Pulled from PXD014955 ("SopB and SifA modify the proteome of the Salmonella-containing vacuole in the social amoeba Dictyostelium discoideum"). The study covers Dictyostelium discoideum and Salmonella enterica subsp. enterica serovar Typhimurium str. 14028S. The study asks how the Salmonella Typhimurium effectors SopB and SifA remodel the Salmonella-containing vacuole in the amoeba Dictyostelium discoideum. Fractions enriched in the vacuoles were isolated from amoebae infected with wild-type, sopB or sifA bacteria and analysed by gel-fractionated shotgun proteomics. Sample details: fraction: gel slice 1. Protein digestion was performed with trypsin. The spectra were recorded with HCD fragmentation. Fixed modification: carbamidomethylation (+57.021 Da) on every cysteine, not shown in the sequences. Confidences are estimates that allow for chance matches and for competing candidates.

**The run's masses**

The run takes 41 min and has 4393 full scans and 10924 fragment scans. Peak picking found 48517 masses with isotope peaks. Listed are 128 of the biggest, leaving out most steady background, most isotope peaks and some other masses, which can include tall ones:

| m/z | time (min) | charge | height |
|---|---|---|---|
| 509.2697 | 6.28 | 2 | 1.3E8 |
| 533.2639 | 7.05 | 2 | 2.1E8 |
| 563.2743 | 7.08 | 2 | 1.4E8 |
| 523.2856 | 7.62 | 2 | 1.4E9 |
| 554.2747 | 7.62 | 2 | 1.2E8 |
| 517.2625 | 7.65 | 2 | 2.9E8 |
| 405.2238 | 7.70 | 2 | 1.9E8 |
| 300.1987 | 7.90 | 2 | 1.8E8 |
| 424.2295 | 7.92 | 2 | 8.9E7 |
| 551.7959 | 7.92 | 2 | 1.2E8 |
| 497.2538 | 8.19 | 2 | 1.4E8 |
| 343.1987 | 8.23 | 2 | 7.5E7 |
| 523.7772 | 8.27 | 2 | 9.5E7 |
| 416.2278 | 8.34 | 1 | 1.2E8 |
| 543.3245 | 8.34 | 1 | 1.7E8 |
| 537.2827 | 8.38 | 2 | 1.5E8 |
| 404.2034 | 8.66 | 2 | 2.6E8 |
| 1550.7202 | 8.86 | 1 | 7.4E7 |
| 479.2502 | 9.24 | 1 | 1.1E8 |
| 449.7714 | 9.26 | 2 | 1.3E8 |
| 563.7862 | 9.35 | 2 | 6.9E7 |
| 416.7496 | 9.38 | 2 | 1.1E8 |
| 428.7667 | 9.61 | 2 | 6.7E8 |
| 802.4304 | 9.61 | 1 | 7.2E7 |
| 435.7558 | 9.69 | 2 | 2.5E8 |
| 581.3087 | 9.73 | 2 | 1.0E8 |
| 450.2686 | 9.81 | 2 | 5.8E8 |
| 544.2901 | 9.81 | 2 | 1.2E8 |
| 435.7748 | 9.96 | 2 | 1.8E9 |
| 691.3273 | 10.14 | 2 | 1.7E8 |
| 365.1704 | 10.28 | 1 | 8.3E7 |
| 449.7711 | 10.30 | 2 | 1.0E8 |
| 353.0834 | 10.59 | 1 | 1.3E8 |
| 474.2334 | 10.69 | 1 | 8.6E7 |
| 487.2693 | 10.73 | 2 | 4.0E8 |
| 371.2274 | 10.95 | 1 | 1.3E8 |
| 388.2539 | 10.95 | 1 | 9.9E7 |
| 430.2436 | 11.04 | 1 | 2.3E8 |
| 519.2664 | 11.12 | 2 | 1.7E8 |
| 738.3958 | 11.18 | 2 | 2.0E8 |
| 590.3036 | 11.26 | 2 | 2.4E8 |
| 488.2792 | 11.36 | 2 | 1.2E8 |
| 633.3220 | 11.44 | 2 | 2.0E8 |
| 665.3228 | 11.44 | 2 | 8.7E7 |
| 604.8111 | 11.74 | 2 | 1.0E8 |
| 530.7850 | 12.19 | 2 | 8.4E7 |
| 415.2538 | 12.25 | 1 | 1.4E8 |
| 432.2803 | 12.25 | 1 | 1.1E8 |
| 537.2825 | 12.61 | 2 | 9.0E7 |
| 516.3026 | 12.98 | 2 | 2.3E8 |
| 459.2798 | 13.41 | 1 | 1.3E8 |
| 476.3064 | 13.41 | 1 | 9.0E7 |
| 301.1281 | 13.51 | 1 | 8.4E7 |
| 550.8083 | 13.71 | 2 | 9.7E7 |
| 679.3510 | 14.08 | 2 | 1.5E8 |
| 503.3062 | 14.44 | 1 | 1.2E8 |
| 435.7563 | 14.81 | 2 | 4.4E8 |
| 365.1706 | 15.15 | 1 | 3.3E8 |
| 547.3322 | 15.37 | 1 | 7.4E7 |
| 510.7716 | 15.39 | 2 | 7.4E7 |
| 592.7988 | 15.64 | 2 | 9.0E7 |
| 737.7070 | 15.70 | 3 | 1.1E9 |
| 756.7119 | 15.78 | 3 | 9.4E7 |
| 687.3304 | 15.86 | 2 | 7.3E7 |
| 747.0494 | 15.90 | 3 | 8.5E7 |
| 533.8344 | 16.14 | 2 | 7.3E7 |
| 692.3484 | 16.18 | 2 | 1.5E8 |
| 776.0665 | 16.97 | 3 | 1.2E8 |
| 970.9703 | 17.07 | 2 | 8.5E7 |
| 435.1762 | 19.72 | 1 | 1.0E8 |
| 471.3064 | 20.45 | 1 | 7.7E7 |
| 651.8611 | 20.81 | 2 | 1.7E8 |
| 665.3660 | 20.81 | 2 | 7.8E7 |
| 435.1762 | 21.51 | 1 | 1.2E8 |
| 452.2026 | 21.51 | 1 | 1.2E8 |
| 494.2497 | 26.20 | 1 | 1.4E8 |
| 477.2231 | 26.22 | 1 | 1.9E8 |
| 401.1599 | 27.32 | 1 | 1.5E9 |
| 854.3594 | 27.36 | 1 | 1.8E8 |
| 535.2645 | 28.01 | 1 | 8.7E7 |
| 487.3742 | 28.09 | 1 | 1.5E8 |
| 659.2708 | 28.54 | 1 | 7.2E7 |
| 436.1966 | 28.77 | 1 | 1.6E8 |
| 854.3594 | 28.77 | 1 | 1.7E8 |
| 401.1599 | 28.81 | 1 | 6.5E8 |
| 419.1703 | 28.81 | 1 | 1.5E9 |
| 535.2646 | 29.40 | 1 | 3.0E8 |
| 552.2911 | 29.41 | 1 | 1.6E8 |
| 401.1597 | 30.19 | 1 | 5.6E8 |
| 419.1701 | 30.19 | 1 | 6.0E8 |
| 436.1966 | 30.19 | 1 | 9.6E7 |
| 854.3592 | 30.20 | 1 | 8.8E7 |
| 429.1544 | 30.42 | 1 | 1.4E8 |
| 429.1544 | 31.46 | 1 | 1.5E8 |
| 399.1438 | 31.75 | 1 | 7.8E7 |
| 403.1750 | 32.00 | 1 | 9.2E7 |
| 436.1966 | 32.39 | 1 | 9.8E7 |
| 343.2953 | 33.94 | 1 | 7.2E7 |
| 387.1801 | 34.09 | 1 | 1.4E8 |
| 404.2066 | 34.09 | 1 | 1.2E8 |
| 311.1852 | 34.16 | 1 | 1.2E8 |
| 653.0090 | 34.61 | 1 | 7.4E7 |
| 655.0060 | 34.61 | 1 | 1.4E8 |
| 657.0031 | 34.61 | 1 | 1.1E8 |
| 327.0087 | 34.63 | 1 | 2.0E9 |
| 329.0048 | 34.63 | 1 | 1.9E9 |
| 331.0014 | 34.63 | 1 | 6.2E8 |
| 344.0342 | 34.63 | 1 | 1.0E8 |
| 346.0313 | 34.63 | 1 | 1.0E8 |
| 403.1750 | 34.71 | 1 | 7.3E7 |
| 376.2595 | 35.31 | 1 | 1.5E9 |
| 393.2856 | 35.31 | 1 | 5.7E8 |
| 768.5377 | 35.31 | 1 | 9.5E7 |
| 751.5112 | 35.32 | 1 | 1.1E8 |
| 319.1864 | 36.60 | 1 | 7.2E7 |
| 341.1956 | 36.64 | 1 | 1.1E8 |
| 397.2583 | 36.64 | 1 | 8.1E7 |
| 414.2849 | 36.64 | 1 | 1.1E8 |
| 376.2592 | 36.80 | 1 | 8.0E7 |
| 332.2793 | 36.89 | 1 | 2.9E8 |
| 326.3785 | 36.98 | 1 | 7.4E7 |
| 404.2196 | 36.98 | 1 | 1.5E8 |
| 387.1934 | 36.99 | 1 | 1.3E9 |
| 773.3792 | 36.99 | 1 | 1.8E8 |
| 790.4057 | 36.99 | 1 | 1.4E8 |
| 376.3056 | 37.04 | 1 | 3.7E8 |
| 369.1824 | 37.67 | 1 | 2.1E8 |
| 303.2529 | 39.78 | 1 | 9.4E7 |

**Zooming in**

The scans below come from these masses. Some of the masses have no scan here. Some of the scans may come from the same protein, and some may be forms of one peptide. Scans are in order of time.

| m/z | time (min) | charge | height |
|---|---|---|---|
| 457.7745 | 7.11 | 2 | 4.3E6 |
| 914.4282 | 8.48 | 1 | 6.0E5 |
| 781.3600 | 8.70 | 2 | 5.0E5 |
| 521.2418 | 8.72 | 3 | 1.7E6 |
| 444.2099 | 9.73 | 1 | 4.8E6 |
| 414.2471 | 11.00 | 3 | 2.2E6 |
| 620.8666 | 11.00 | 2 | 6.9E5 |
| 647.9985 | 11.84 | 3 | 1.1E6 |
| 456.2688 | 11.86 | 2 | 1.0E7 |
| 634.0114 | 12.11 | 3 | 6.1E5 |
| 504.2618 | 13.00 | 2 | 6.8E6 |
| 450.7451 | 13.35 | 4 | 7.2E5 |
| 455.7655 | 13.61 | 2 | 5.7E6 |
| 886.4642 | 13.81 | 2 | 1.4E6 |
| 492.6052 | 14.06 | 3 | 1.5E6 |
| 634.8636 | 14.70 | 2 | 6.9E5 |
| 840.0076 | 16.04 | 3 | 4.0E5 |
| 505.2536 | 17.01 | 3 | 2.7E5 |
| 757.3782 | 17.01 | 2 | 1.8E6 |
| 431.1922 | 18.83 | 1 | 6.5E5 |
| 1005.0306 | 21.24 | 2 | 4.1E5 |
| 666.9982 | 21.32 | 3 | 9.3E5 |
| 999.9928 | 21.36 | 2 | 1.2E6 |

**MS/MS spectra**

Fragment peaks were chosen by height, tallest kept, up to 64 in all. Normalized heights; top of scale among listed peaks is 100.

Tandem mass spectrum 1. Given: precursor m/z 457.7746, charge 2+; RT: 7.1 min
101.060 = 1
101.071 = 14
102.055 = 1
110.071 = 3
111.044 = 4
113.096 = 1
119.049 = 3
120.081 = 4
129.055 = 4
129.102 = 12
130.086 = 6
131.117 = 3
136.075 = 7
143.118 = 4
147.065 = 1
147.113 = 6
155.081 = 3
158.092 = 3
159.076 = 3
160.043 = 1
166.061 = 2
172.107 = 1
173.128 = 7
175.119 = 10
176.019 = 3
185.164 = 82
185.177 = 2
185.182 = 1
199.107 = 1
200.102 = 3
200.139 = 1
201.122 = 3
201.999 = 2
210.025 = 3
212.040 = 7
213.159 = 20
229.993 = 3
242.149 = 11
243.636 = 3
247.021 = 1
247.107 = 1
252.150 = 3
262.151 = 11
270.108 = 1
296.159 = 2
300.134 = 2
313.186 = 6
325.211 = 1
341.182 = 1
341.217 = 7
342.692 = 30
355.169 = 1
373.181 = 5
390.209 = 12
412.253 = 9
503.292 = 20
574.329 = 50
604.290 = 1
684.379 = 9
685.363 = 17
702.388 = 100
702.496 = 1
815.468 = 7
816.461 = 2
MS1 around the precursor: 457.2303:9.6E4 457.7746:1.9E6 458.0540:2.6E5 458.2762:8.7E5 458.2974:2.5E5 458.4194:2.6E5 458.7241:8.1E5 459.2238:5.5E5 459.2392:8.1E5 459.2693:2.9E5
Peak labels: 702.388 y6 | 185.164 a2 | 574.329 y5 | 342.692 y6-18^2+ | 503.292 y4 | 213.159 b2 | 685.363 y6-17 | 101.071 Q immonium | 390.209 y3 | 262.151 y2 | 242.149 int(IQ) | 175.119 y1 | 684.379 y6-18 | 412.253 b4 | 341.217 b3 | 815.468 y7 | 313.186 int(IQA) | 373.181 y3-17 | 252.150 y4^2+ | 243.636 y4-17^2+ | 200.102 int(QA) | 158.092 y1-17 | 172.107 int(QA-28)
Candidates, best first:
1) VIQALQSR, probability 0.99

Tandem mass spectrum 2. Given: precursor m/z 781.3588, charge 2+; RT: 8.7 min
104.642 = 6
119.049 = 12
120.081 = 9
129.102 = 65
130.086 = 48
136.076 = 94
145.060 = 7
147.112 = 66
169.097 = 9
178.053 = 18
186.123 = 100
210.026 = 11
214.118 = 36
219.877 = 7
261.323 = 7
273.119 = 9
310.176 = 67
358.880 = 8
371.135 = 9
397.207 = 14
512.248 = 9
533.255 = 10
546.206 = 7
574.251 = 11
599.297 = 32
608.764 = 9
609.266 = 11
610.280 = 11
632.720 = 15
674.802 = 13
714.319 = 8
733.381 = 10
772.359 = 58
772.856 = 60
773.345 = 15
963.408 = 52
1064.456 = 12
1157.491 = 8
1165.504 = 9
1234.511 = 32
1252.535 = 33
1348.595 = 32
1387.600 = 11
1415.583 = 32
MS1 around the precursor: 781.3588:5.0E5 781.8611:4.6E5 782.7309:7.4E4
Peak labels: 186.123 a2 | 136.076 Y immonium | 310.176 y2 | 147.112 y1 | 129.102 y1-18 | 772.856 precursor-17^2+ | 772.359 precursor-18^2+ | 963.408 b8 | 130.086 y1-17 | 214.118 b2 | 1252.535 b11 | 1348.595 y11 | 1415.583 b12 | 599.297 y5 | 1234.511 b11-18 | 397.207 y3 | 674.802 y11^2+ | 1064.456 b9 | 610.280 y10^2+ | 1387.600 a12 | 574.251 b10-18^2+ | 1165.504 b10 | 120.081 F immonium | 714.319 y6
Candidates, best first:
1) NVESFRDDTTSYK, probability 0.99

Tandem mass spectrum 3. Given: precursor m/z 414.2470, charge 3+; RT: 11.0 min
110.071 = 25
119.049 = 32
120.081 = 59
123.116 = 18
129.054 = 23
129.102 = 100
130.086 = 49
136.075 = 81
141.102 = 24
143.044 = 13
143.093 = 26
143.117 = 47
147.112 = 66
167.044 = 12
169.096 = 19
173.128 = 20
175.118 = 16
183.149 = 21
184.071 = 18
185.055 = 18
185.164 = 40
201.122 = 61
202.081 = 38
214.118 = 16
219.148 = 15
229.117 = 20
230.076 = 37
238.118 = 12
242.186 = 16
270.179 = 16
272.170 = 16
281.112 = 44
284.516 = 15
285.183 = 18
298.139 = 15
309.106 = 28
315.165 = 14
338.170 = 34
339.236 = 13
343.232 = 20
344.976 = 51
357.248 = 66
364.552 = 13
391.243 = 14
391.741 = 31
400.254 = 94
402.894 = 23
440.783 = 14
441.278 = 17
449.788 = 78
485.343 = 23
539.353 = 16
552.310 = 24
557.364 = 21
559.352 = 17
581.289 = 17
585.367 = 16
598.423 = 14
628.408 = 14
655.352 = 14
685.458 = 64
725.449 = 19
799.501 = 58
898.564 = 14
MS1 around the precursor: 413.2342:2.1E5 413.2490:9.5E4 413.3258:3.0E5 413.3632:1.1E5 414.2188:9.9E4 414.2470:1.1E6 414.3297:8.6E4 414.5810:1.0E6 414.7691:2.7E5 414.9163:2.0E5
Peak labels: 129.102 y1-18 | 400.254 y7^2+ | 449.788 y8^2+ | 357.248 y3 | 147.112 y1 | 685.458 y6 | 799.501 y7 | 130.086 y1-17 | 202.081 a2 | 230.076 b2 | 391.741 y7-17^2+ | 485.343 y4 | 343.232 y6^2+ | 441.278 y8-17^2+ | 242.186 y2-18 | 315.165 a3 | 598.423 y5 | 898.564 y8 | 440.783 y8-18^2+ | 339.236 y3-18
Candidates, best first:
1) NDIVNSLKPIK, probability 0.99

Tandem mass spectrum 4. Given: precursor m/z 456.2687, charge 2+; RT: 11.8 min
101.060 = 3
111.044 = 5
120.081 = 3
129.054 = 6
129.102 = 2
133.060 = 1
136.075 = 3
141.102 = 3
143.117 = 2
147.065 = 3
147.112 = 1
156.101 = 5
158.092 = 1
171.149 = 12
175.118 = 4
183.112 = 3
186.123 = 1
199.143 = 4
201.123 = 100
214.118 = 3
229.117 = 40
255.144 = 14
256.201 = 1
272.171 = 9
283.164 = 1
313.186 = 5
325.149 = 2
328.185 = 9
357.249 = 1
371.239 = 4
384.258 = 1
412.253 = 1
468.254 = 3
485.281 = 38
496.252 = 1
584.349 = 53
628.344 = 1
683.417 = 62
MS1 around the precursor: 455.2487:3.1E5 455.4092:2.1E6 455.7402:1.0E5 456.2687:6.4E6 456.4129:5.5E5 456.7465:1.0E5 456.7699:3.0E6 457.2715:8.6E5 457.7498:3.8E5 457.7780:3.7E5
Peak labels: 201.123 a2 | 683.417 y6 | 584.349 y5 | 229.117 b2 | 485.281 y4 | 255.144 y2-17 | 171.149 int(VV-28) | 272.171 y2 | 328.185 b3 | 313.186 int(VVN) | 199.143 int(VV) | 175.118 y1 | 371.239 y3 | 214.118 int(VN) | 468.254 y4-17 | 186.123 int(VN-28) | 412.253 int(VVNV) | 158.092 y1-17
Candidates, best first:
1) DIVVNVPR, probability 0.99

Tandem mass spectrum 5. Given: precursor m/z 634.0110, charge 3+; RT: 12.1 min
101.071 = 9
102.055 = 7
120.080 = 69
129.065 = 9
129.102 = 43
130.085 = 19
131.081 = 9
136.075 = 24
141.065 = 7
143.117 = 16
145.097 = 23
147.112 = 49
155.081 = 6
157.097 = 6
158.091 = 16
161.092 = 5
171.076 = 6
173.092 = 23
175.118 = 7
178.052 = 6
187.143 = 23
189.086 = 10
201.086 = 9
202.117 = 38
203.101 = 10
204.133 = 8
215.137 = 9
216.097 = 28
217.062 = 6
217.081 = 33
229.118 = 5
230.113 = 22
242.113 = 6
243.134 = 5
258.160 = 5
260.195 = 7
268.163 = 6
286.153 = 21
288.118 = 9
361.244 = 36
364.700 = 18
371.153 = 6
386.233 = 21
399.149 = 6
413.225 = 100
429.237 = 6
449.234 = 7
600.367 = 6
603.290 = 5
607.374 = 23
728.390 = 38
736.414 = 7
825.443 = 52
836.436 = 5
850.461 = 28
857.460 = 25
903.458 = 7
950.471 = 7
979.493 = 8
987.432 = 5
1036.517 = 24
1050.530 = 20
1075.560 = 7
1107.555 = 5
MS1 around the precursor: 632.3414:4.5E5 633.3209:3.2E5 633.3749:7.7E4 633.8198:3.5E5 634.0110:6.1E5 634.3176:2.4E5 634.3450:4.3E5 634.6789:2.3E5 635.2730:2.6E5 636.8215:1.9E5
Peak labels: 413.225 y9^2+ | 120.080 F immonium | 825.443 y9 | 147.112 y1 | 129.102 y1-18 | 728.390 y8 | 857.460 b8 | 145.097 y3^2+ | 386.233 y4 | 130.085 y1-17 | 364.700 y8^2+ | 101.071 Q immonium | 102.055 E immonium | 1075.560 b10 | 600.367 b6 | 429.237 b8^2+
Candidates, best first:
1) KITSGLQEFAPPSSAPAAK, probability 0.90

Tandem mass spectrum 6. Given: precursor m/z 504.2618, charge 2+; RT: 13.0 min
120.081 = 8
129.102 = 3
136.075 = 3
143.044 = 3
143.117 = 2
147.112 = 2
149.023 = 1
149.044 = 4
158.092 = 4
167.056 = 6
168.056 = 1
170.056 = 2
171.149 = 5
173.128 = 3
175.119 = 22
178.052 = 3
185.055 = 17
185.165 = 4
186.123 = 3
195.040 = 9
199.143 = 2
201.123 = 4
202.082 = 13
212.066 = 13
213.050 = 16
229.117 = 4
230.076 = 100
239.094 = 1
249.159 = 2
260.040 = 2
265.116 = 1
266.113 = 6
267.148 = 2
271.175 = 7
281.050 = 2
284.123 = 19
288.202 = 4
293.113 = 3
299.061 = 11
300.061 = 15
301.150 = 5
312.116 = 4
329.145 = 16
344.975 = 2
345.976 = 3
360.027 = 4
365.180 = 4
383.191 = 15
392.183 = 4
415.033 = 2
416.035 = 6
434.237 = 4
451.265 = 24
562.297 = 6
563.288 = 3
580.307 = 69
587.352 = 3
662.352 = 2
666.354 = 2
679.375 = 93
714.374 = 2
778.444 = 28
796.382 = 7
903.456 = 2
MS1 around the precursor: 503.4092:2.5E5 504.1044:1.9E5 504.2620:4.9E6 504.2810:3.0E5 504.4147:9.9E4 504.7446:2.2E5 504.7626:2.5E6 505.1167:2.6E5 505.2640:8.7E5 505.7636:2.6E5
Peak labels: 230.076 b2 | 679.375 y5 | 580.307 y4 | 778.444 y6 | 451.265 y3 | 175.119 y1 | 329.145 b3 | 213.050 b2-17 | 212.066 b2-18 | 202.082 a2 | 271.175 y2-17 | 562.297 y4-18 | 171.149 int(VV-28) | 301.150 a3 | 434.237 y3-17 | 288.202 y2 | 201.123 int(VE-28) | 158.092 y1-17 | 392.183 int(VEY) | 229.117 int(VE) | 312.116 b3-17 | 136.075 Y immonium | 293.113 int(EY) | 199.143 int(VV) | 662.352 y5-17 | 265.116 int(EY-28)
Candidates, best first:
1) DNVVEYLR, probability 0.99

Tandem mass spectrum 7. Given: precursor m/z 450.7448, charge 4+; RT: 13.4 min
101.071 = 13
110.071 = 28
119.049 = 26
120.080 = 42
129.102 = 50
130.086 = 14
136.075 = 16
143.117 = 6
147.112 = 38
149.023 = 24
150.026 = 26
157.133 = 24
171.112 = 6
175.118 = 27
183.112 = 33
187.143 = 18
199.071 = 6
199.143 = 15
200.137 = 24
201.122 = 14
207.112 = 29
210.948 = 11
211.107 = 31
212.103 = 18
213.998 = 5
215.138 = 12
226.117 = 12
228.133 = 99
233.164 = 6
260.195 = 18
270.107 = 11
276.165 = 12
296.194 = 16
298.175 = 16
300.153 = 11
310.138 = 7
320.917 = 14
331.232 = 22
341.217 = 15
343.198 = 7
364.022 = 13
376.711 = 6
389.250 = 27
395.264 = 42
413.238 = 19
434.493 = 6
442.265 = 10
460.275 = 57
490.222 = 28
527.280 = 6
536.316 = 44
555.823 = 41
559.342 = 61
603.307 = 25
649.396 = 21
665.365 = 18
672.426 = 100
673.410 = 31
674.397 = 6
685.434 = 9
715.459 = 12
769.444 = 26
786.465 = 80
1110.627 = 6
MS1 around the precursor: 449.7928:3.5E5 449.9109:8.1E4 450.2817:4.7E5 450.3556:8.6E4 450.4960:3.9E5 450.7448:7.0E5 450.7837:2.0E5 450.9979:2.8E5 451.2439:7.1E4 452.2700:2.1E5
Peak labels: 786.465 y6 | 536.316 y4 | 120.080 F immonium | 555.823 y9^2+ | 110.071 H immonium | 389.250 y3 | 175.118 y1 | 649.396 y5 | 276.165 y2 | 300.153 int(DAI) | 270.107 b3-64 | 1110.627 y9 | 434.493 precursor-64^4+ | 199.071 b2-64
Candidates, best first:
1) M[+15.9949]DAINKPNIHLFITR with an M+1 precursor, probability 0.50
2) M[+15.9949]DAIN[+0.9840]KPNIHLFITR, probability 0.45
Deamidation and a 13C precursor both add about 1 Da.

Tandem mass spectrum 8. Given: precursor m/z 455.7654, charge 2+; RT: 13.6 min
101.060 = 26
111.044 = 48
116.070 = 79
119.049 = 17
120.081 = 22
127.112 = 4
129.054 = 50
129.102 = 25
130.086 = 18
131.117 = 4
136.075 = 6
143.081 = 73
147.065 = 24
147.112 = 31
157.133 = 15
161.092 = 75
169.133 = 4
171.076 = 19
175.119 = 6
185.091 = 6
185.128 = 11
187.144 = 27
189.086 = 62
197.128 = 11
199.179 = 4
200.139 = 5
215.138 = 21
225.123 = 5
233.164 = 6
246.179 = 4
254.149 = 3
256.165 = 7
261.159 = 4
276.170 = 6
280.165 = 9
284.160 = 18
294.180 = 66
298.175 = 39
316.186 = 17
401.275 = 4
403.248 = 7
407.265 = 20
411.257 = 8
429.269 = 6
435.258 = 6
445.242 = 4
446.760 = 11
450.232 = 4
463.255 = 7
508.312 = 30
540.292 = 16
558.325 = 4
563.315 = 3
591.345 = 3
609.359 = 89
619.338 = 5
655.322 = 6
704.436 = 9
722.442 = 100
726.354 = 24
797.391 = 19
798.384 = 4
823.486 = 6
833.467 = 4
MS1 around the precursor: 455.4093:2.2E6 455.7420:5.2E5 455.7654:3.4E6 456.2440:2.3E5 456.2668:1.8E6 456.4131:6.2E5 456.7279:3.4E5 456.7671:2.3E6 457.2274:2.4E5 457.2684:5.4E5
Peak labels: 722.442 y6 | 609.359 y5 | 161.092 a2 | 294.180 y2 | 189.086 b2 | 298.175 int(TLT-18) | 147.112 y1 | 508.312 y4 | 187.144 int(TL-28) | 129.102 y1-18 | 120.081 F immonium | 215.138 int(TL) | 407.265 y3 | 171.076 b2-18 | 284.160 b3-18 | 130.086 y1-17 | 316.186 int(TLT) | 197.128 int(TL-18) | 446.760 precursor-18^2+ | 704.436 y6-18 | 463.255 int(TTLF) | 276.170 y2-18 | 233.164 int(LF-28) | 823.486 y7 | 429.269 int(LTTL) | 261.159 int(LF) | 591.345 y5-18
Candidates, best first:
1) STLTTLFK, probability 0.99

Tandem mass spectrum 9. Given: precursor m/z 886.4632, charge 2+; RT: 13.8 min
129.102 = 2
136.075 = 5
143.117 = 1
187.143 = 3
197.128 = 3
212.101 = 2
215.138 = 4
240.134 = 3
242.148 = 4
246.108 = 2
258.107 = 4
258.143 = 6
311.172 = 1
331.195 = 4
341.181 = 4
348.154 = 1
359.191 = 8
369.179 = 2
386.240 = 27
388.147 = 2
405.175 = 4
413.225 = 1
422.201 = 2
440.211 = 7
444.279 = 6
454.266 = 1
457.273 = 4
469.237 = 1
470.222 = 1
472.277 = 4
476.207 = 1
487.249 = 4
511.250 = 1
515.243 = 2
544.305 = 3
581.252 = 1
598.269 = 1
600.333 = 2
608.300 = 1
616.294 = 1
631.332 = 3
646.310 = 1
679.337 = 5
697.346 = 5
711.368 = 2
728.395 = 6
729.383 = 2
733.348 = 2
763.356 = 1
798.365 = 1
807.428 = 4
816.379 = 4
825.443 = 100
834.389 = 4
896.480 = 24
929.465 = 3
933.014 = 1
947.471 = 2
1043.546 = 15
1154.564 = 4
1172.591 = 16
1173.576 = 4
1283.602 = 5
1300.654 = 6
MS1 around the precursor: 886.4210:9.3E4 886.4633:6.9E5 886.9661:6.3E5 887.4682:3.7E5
Against scan 5, this peptide measures about 128.10 Da lighter. Shared peaks include that scan's y4, y8, y9 and y9^2+. Shifted by that mass: scan 5's b6 to 472.277 (b5 here), b10 to 947.471 (b9 here).
Peak labels: 825.443 y9 | 386.240 y4 | 896.480 y10 | 1172.591 y12 | 1043.546 y11 | 359.191 b4 | 440.211 int(PPSSA) | 728.395 y8 | 258.143 int(SGL) | 1300.654 y13 | 444.279 a5 | 1283.602 y13-17 | 807.428 y9-18 | 457.273 y5 | 341.181 b4-18 | 258.107 int(QE) | 405.175 int(QEF) | 215.138 b2 | 472.277 b5 | 331.195 a4 | 242.148 int(LQ) | 1154.564 y12-18 | 631.332 y7 | 544.305 y6 | 240.134 int(APA) | 197.128 b2-18 | 187.143 a2 | 929.465 b9-18 | 729.383 b7 | 600.333 b6 | 711.368 b7-18 | 129.102 y1-18 | 947.471 b9 | 246.108 int(TSG) | 454.266 b5-18 | 413.225 y9^2+ | 348.154 int(EFA) | 511.250 int(PSSAPA) | 311.172 int(APAA)
Candidates, best first:
1) ITSGLQEFAPPSSAPAAK, probability 0.99

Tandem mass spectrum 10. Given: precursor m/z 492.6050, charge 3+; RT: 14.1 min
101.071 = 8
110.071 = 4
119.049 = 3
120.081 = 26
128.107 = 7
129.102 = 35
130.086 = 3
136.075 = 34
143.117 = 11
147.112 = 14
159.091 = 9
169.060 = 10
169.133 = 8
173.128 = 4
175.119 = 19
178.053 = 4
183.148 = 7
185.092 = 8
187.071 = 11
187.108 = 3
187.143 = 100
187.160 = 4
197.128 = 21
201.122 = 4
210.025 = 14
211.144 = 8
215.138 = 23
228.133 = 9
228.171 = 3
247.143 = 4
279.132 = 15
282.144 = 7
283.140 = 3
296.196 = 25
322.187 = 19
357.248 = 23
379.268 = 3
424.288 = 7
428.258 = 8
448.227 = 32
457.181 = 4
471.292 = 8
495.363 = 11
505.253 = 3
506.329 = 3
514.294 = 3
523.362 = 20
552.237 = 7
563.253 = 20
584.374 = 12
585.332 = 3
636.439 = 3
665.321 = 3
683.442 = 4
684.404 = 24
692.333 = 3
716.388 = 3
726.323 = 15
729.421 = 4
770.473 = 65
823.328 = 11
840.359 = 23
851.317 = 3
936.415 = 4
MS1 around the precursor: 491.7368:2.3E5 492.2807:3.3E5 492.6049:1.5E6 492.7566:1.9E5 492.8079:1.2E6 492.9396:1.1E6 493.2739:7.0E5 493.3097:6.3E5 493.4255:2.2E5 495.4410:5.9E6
Peak labels: 136.075 Y immonium | 448.227 y3 | 296.196 int(VPV) | 840.359 y6 | 563.253 y4 | 523.362 b5 | 175.119 y1 | 726.323 y5 | 495.363 a5 | 823.328 y6-17 | 159.091 W immonium | 211.144 b2-17 | 424.288 b4 | 936.415 y7-17 | 506.329 b5-17 | 636.439 b6 | 228.171 b2
Candidates, best first:
1) KVPVVINYDSWR, probability 0.99
Likely interfering peptide: TLSVLNPLK/2 at m/z 492.81, with 147.112 y1 | 215.138 b2 | 357.248 y3 | 471.292 y4 | 584.374 y5 | 683.442 y6 | 770.473 y7

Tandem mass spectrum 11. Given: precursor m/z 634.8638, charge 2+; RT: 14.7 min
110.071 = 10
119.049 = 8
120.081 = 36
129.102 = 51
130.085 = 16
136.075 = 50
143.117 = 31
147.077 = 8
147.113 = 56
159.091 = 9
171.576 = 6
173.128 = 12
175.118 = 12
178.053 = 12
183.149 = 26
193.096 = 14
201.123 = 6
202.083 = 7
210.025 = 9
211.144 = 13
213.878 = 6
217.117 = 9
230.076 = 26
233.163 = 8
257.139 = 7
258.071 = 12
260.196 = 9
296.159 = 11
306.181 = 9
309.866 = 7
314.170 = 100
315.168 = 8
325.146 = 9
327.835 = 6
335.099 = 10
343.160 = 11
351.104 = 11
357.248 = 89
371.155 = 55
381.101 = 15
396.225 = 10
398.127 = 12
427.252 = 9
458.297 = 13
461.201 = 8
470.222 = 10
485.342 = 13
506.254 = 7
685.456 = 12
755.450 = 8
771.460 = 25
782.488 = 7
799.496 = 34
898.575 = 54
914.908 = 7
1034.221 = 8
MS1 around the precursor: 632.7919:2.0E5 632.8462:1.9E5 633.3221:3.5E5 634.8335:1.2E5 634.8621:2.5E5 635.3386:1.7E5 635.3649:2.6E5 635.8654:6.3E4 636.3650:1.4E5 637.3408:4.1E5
Relative to scan 3, this peptide measures about 27.99 Da heavier. The peaks in common include that scan's y1, y3, y4, y6, y7 and y8. Shifted by that mass: that scan's b2 to 258.071.
Peak labels: 357.248 y3 | 147.113 y1 | 371.155 b3 | 898.575 y8 | 129.102 y1-18 | 799.496 y7 | 230.076 a2 | 130.085 y1-17 | 485.342 y4 | 685.456 y6 | 258.071 b2 | 343.160 a3 | 470.222 b4 | 260.196 y2
Candidates, best first:
1) [+27.9949]-NDIVNSLKPIK, probability 0.85
2) something unlisted, probability 0.15

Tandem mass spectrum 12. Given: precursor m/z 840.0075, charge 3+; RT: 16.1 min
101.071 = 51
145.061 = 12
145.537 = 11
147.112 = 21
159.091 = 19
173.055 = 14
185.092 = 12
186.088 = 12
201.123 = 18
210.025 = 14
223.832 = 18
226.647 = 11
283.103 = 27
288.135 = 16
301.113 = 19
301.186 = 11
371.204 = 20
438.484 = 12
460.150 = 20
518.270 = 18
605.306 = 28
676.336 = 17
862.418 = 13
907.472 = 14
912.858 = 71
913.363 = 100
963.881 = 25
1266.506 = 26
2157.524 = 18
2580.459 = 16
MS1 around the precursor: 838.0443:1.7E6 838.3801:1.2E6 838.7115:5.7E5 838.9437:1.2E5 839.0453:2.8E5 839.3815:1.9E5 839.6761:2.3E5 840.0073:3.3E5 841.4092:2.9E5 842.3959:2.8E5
Peak labels: 913.363 y15^2+ 13C | 912.858 y15^2+ | 101.071 Q immonium | 605.306 y5 | 283.103 b3-18 | 1266.506 y10 | 147.112 y1 | 371.204 y3 | 460.150 int(PSCD) | 301.113 b3 | 159.091 W immonium | 518.270 y4 | 676.336 y6 | 173.055 b2 | 862.418 y7 | 185.092 int(PS) | 145.061 a2 | 186.088 int(GQ)
Candidates, best first:
1) DGQQYTPSCDVECDWASFSHK with an M+1 precursor, probability 0.99

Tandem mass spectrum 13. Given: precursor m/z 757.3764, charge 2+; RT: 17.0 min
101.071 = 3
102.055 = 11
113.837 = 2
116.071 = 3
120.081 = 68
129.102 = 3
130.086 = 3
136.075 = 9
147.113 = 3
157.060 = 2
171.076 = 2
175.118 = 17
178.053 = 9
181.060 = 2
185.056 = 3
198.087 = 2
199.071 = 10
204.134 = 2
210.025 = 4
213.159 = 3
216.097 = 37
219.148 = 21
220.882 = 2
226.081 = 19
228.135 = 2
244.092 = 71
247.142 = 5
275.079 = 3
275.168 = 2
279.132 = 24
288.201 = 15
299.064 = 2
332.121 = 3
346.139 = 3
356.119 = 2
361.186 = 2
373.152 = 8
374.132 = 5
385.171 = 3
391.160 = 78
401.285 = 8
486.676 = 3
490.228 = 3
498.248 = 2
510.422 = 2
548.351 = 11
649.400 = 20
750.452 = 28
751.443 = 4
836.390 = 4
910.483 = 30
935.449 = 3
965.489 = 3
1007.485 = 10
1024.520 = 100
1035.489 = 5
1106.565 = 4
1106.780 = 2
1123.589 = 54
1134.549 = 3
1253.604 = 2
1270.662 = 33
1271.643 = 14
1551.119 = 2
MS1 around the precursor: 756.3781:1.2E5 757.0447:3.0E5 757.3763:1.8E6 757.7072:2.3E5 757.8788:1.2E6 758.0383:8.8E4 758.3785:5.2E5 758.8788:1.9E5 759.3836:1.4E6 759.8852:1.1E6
Peak labels: 1024.520 y8 | 391.160 b3 | 244.092 b2 | 120.081 F immonium | 1123.589 y9 | 216.097 a2 | 1270.662 y10 | 910.483 y7 | 750.452 y6 | 219.148 int(FV-28) | 649.400 y5 | 226.081 b2-18 | 175.118 y1 | 288.201 y2 | 548.351 y4 | 102.055 E immonium | 1007.485 y8-17 | 401.285 y3 | 373.152 b3-18 | 374.132 b3-17 | 247.142 int(FV) | 1106.565 y9-17 | 490.228 b4 | 275.079 int(NC) | 361.186 int(FVN)
Candidates, best first:
1) NEFVNCTTFILR, probability 0.99

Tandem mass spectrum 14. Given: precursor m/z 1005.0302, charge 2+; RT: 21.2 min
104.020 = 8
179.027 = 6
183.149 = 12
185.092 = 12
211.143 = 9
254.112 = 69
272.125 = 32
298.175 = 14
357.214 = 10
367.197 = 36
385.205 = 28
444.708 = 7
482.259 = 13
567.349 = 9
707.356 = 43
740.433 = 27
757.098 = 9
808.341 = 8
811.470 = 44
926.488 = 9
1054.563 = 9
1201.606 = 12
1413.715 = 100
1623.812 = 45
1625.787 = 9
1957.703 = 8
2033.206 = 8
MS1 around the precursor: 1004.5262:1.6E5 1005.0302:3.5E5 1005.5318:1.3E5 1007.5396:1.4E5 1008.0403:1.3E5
Peak labels: 1413.715 y12 | 254.112 b3-18 | 811.470 y7 | 707.356 y12^2+ | 367.197 b4-18 | 272.125 b3 | 385.205 b4 | 740.433 y6 | 298.175 int(PSL) | 482.259 b5 | 185.092 b2 | 183.149 int(LP-28) | 357.214 a4 | 1054.563 y9 | 211.143 int(LP) | 926.488 y8
Candidates, best first:
1) SPSLPIPDFQDAPQNLLR with an M+1 precursor, probability 0.99

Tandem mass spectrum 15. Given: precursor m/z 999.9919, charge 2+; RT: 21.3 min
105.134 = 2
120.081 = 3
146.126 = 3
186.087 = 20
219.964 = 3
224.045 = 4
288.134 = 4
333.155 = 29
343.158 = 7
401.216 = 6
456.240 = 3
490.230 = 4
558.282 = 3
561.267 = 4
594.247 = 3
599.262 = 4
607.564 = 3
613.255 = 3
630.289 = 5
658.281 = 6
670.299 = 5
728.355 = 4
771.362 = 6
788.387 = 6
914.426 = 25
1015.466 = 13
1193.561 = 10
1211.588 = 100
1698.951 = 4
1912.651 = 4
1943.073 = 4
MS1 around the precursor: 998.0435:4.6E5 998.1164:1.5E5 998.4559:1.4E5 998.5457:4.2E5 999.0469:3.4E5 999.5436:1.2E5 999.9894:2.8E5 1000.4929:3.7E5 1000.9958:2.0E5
Peak labels: 1211.588 y11 | 333.155 b3 | 914.426 y8 | 186.087 b2 | 1015.466 y9 | 1193.561 y11-18 | 343.158 int(LDN) | 658.281 b6-17 | 771.362 b7-17 | 788.387 b7 | 670.299 y6 | 561.267 b5 | 599.262 y5 | 490.230 int(NFLD) | 120.081 F immonium | 456.240 int(LDNI)
Candidates, best first:
1) ANFLDNIPVTPFADYSSK, probability 0.90

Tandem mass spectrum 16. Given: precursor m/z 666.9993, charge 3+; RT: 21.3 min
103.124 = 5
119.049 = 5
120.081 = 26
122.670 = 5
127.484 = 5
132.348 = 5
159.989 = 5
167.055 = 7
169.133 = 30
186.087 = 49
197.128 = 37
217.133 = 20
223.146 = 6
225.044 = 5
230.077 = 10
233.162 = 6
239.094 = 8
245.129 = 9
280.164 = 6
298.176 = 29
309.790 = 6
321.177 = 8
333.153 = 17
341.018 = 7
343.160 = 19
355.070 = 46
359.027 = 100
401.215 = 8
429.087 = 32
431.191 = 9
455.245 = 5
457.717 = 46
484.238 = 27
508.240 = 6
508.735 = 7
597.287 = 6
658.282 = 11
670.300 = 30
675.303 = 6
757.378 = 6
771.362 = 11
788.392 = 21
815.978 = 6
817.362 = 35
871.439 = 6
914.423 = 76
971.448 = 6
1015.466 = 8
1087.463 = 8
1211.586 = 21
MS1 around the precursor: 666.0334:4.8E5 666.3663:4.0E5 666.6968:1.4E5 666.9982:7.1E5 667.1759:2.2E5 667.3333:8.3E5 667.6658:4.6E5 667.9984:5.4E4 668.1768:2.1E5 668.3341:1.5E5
The same neutral mass as scan 15, in a different charge state and at about the same time. Shared peaks include scan 15's b2, b3, b7, y6, y8, y9 and y11.
Peak labels: 914.423 y8 | 186.087 b2 | 457.717 y8^2+ | 197.128 int(PV) | 817.362 y7 | 169.133 int(PV-28) | 670.300 y6 | 298.176 int(PVT) | 484.238 y4 | 120.081 F immonium | 788.392 b7 | 1211.586 y11 | 217.133 int(PF-28) | 343.160 int(LDN) | 333.153 b3 | 658.282 b6-17 | 771.362 b7-17 | 230.077 int(DN) | 431.191 int(PFAD) | 245.129 int(PF) | 321.177 y3 | 1015.466 y9 | 675.303 b6 | 280.164 int(PVT-18) | 597.287 y11-18^2+ | 508.240 y9^2+
Candidates, best first:
1) ANFLDNIPVTPFADYSSK, probability 0.99

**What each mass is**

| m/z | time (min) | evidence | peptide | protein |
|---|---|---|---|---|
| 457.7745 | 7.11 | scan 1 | VIQALQSR | Uncharacterized protein (Q557C7) |
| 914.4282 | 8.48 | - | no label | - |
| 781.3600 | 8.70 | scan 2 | NVESFRDDTTSYK | Uncharacterized protein (Q557C7) |
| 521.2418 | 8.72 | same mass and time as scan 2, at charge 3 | NVESFRDDTTSYK | Uncharacterized protein (Q557C7) |
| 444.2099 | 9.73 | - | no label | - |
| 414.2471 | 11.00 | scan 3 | NDIVNSLKPIK | Uncharacterized protein (Q557C7) |
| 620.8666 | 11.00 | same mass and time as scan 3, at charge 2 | NDIVNSLKPIK | Uncharacterized protein (Q557C7) |
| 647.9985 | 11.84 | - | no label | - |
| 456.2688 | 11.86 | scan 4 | DIVVNVPR | Uncharacterized protein (Q557C7) |
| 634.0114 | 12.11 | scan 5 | KITSGLQEFAPPSSAPAAK | Uncharacterized protein (Q557C7) |
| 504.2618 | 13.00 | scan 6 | DNVVEYLR | Uncharacterized protein (Q557C7) |
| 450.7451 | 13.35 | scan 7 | M[+15.9949]DAINKPNIHLFITR with an M+1 precursor (uncertain) | Uncharacterized protein (Q557C7) |
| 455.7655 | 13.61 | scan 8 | STLTTLFK | Uncharacterized protein (Q557C7) |
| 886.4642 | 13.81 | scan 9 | ITSGLQEFAPPSSAPAAK | Uncharacterized protein (Q557C7) |
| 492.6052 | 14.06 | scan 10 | KVPVVINYDSWR | Uncharacterized protein (Q557C7) |
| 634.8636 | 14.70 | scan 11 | [+27.9949]-NDIVNSLKPIK | Uncharacterized protein (Q557C7) |
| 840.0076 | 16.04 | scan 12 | DGQQYTPSCDVECDWASFSHK with an M+1 precursor | Uncharacterized protein (Q557C7) |
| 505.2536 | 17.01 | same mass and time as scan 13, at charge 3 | NEFVNCTTFILR | Uncharacterized protein (Q557C7) |
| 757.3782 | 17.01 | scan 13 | NEFVNCTTFILR | Uncharacterized protein (Q557C7) |
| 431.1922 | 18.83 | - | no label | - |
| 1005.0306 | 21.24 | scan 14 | SPSLPIPDFQDAPQNLLR with an M+1 precursor | Uncharacterized protein (Q557C7) |
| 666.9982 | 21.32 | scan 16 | ANFLDNIPVTPFADYSSK | Uncharacterized protein (Q557C7) |
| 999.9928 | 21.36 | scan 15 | ANFLDNIPVTPFADYSSK | Uncharacterized protein (Q557C7) |

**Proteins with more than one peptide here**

- Scans 1, 2, 3, 4, 5, 6, 7, 8, 9, 10, 11, 12, 13, 14, 15 and 16: 14 peptides of Uncharacterized protein (DDB_G0273247, Q557C7). These scans cover residues 2-19, 86-100, 234-244, 355-373, 545-552, 596-603, 636-656, 780-797, 849-860, 894-901, 933-957 and 961-968 of its 1560 residues.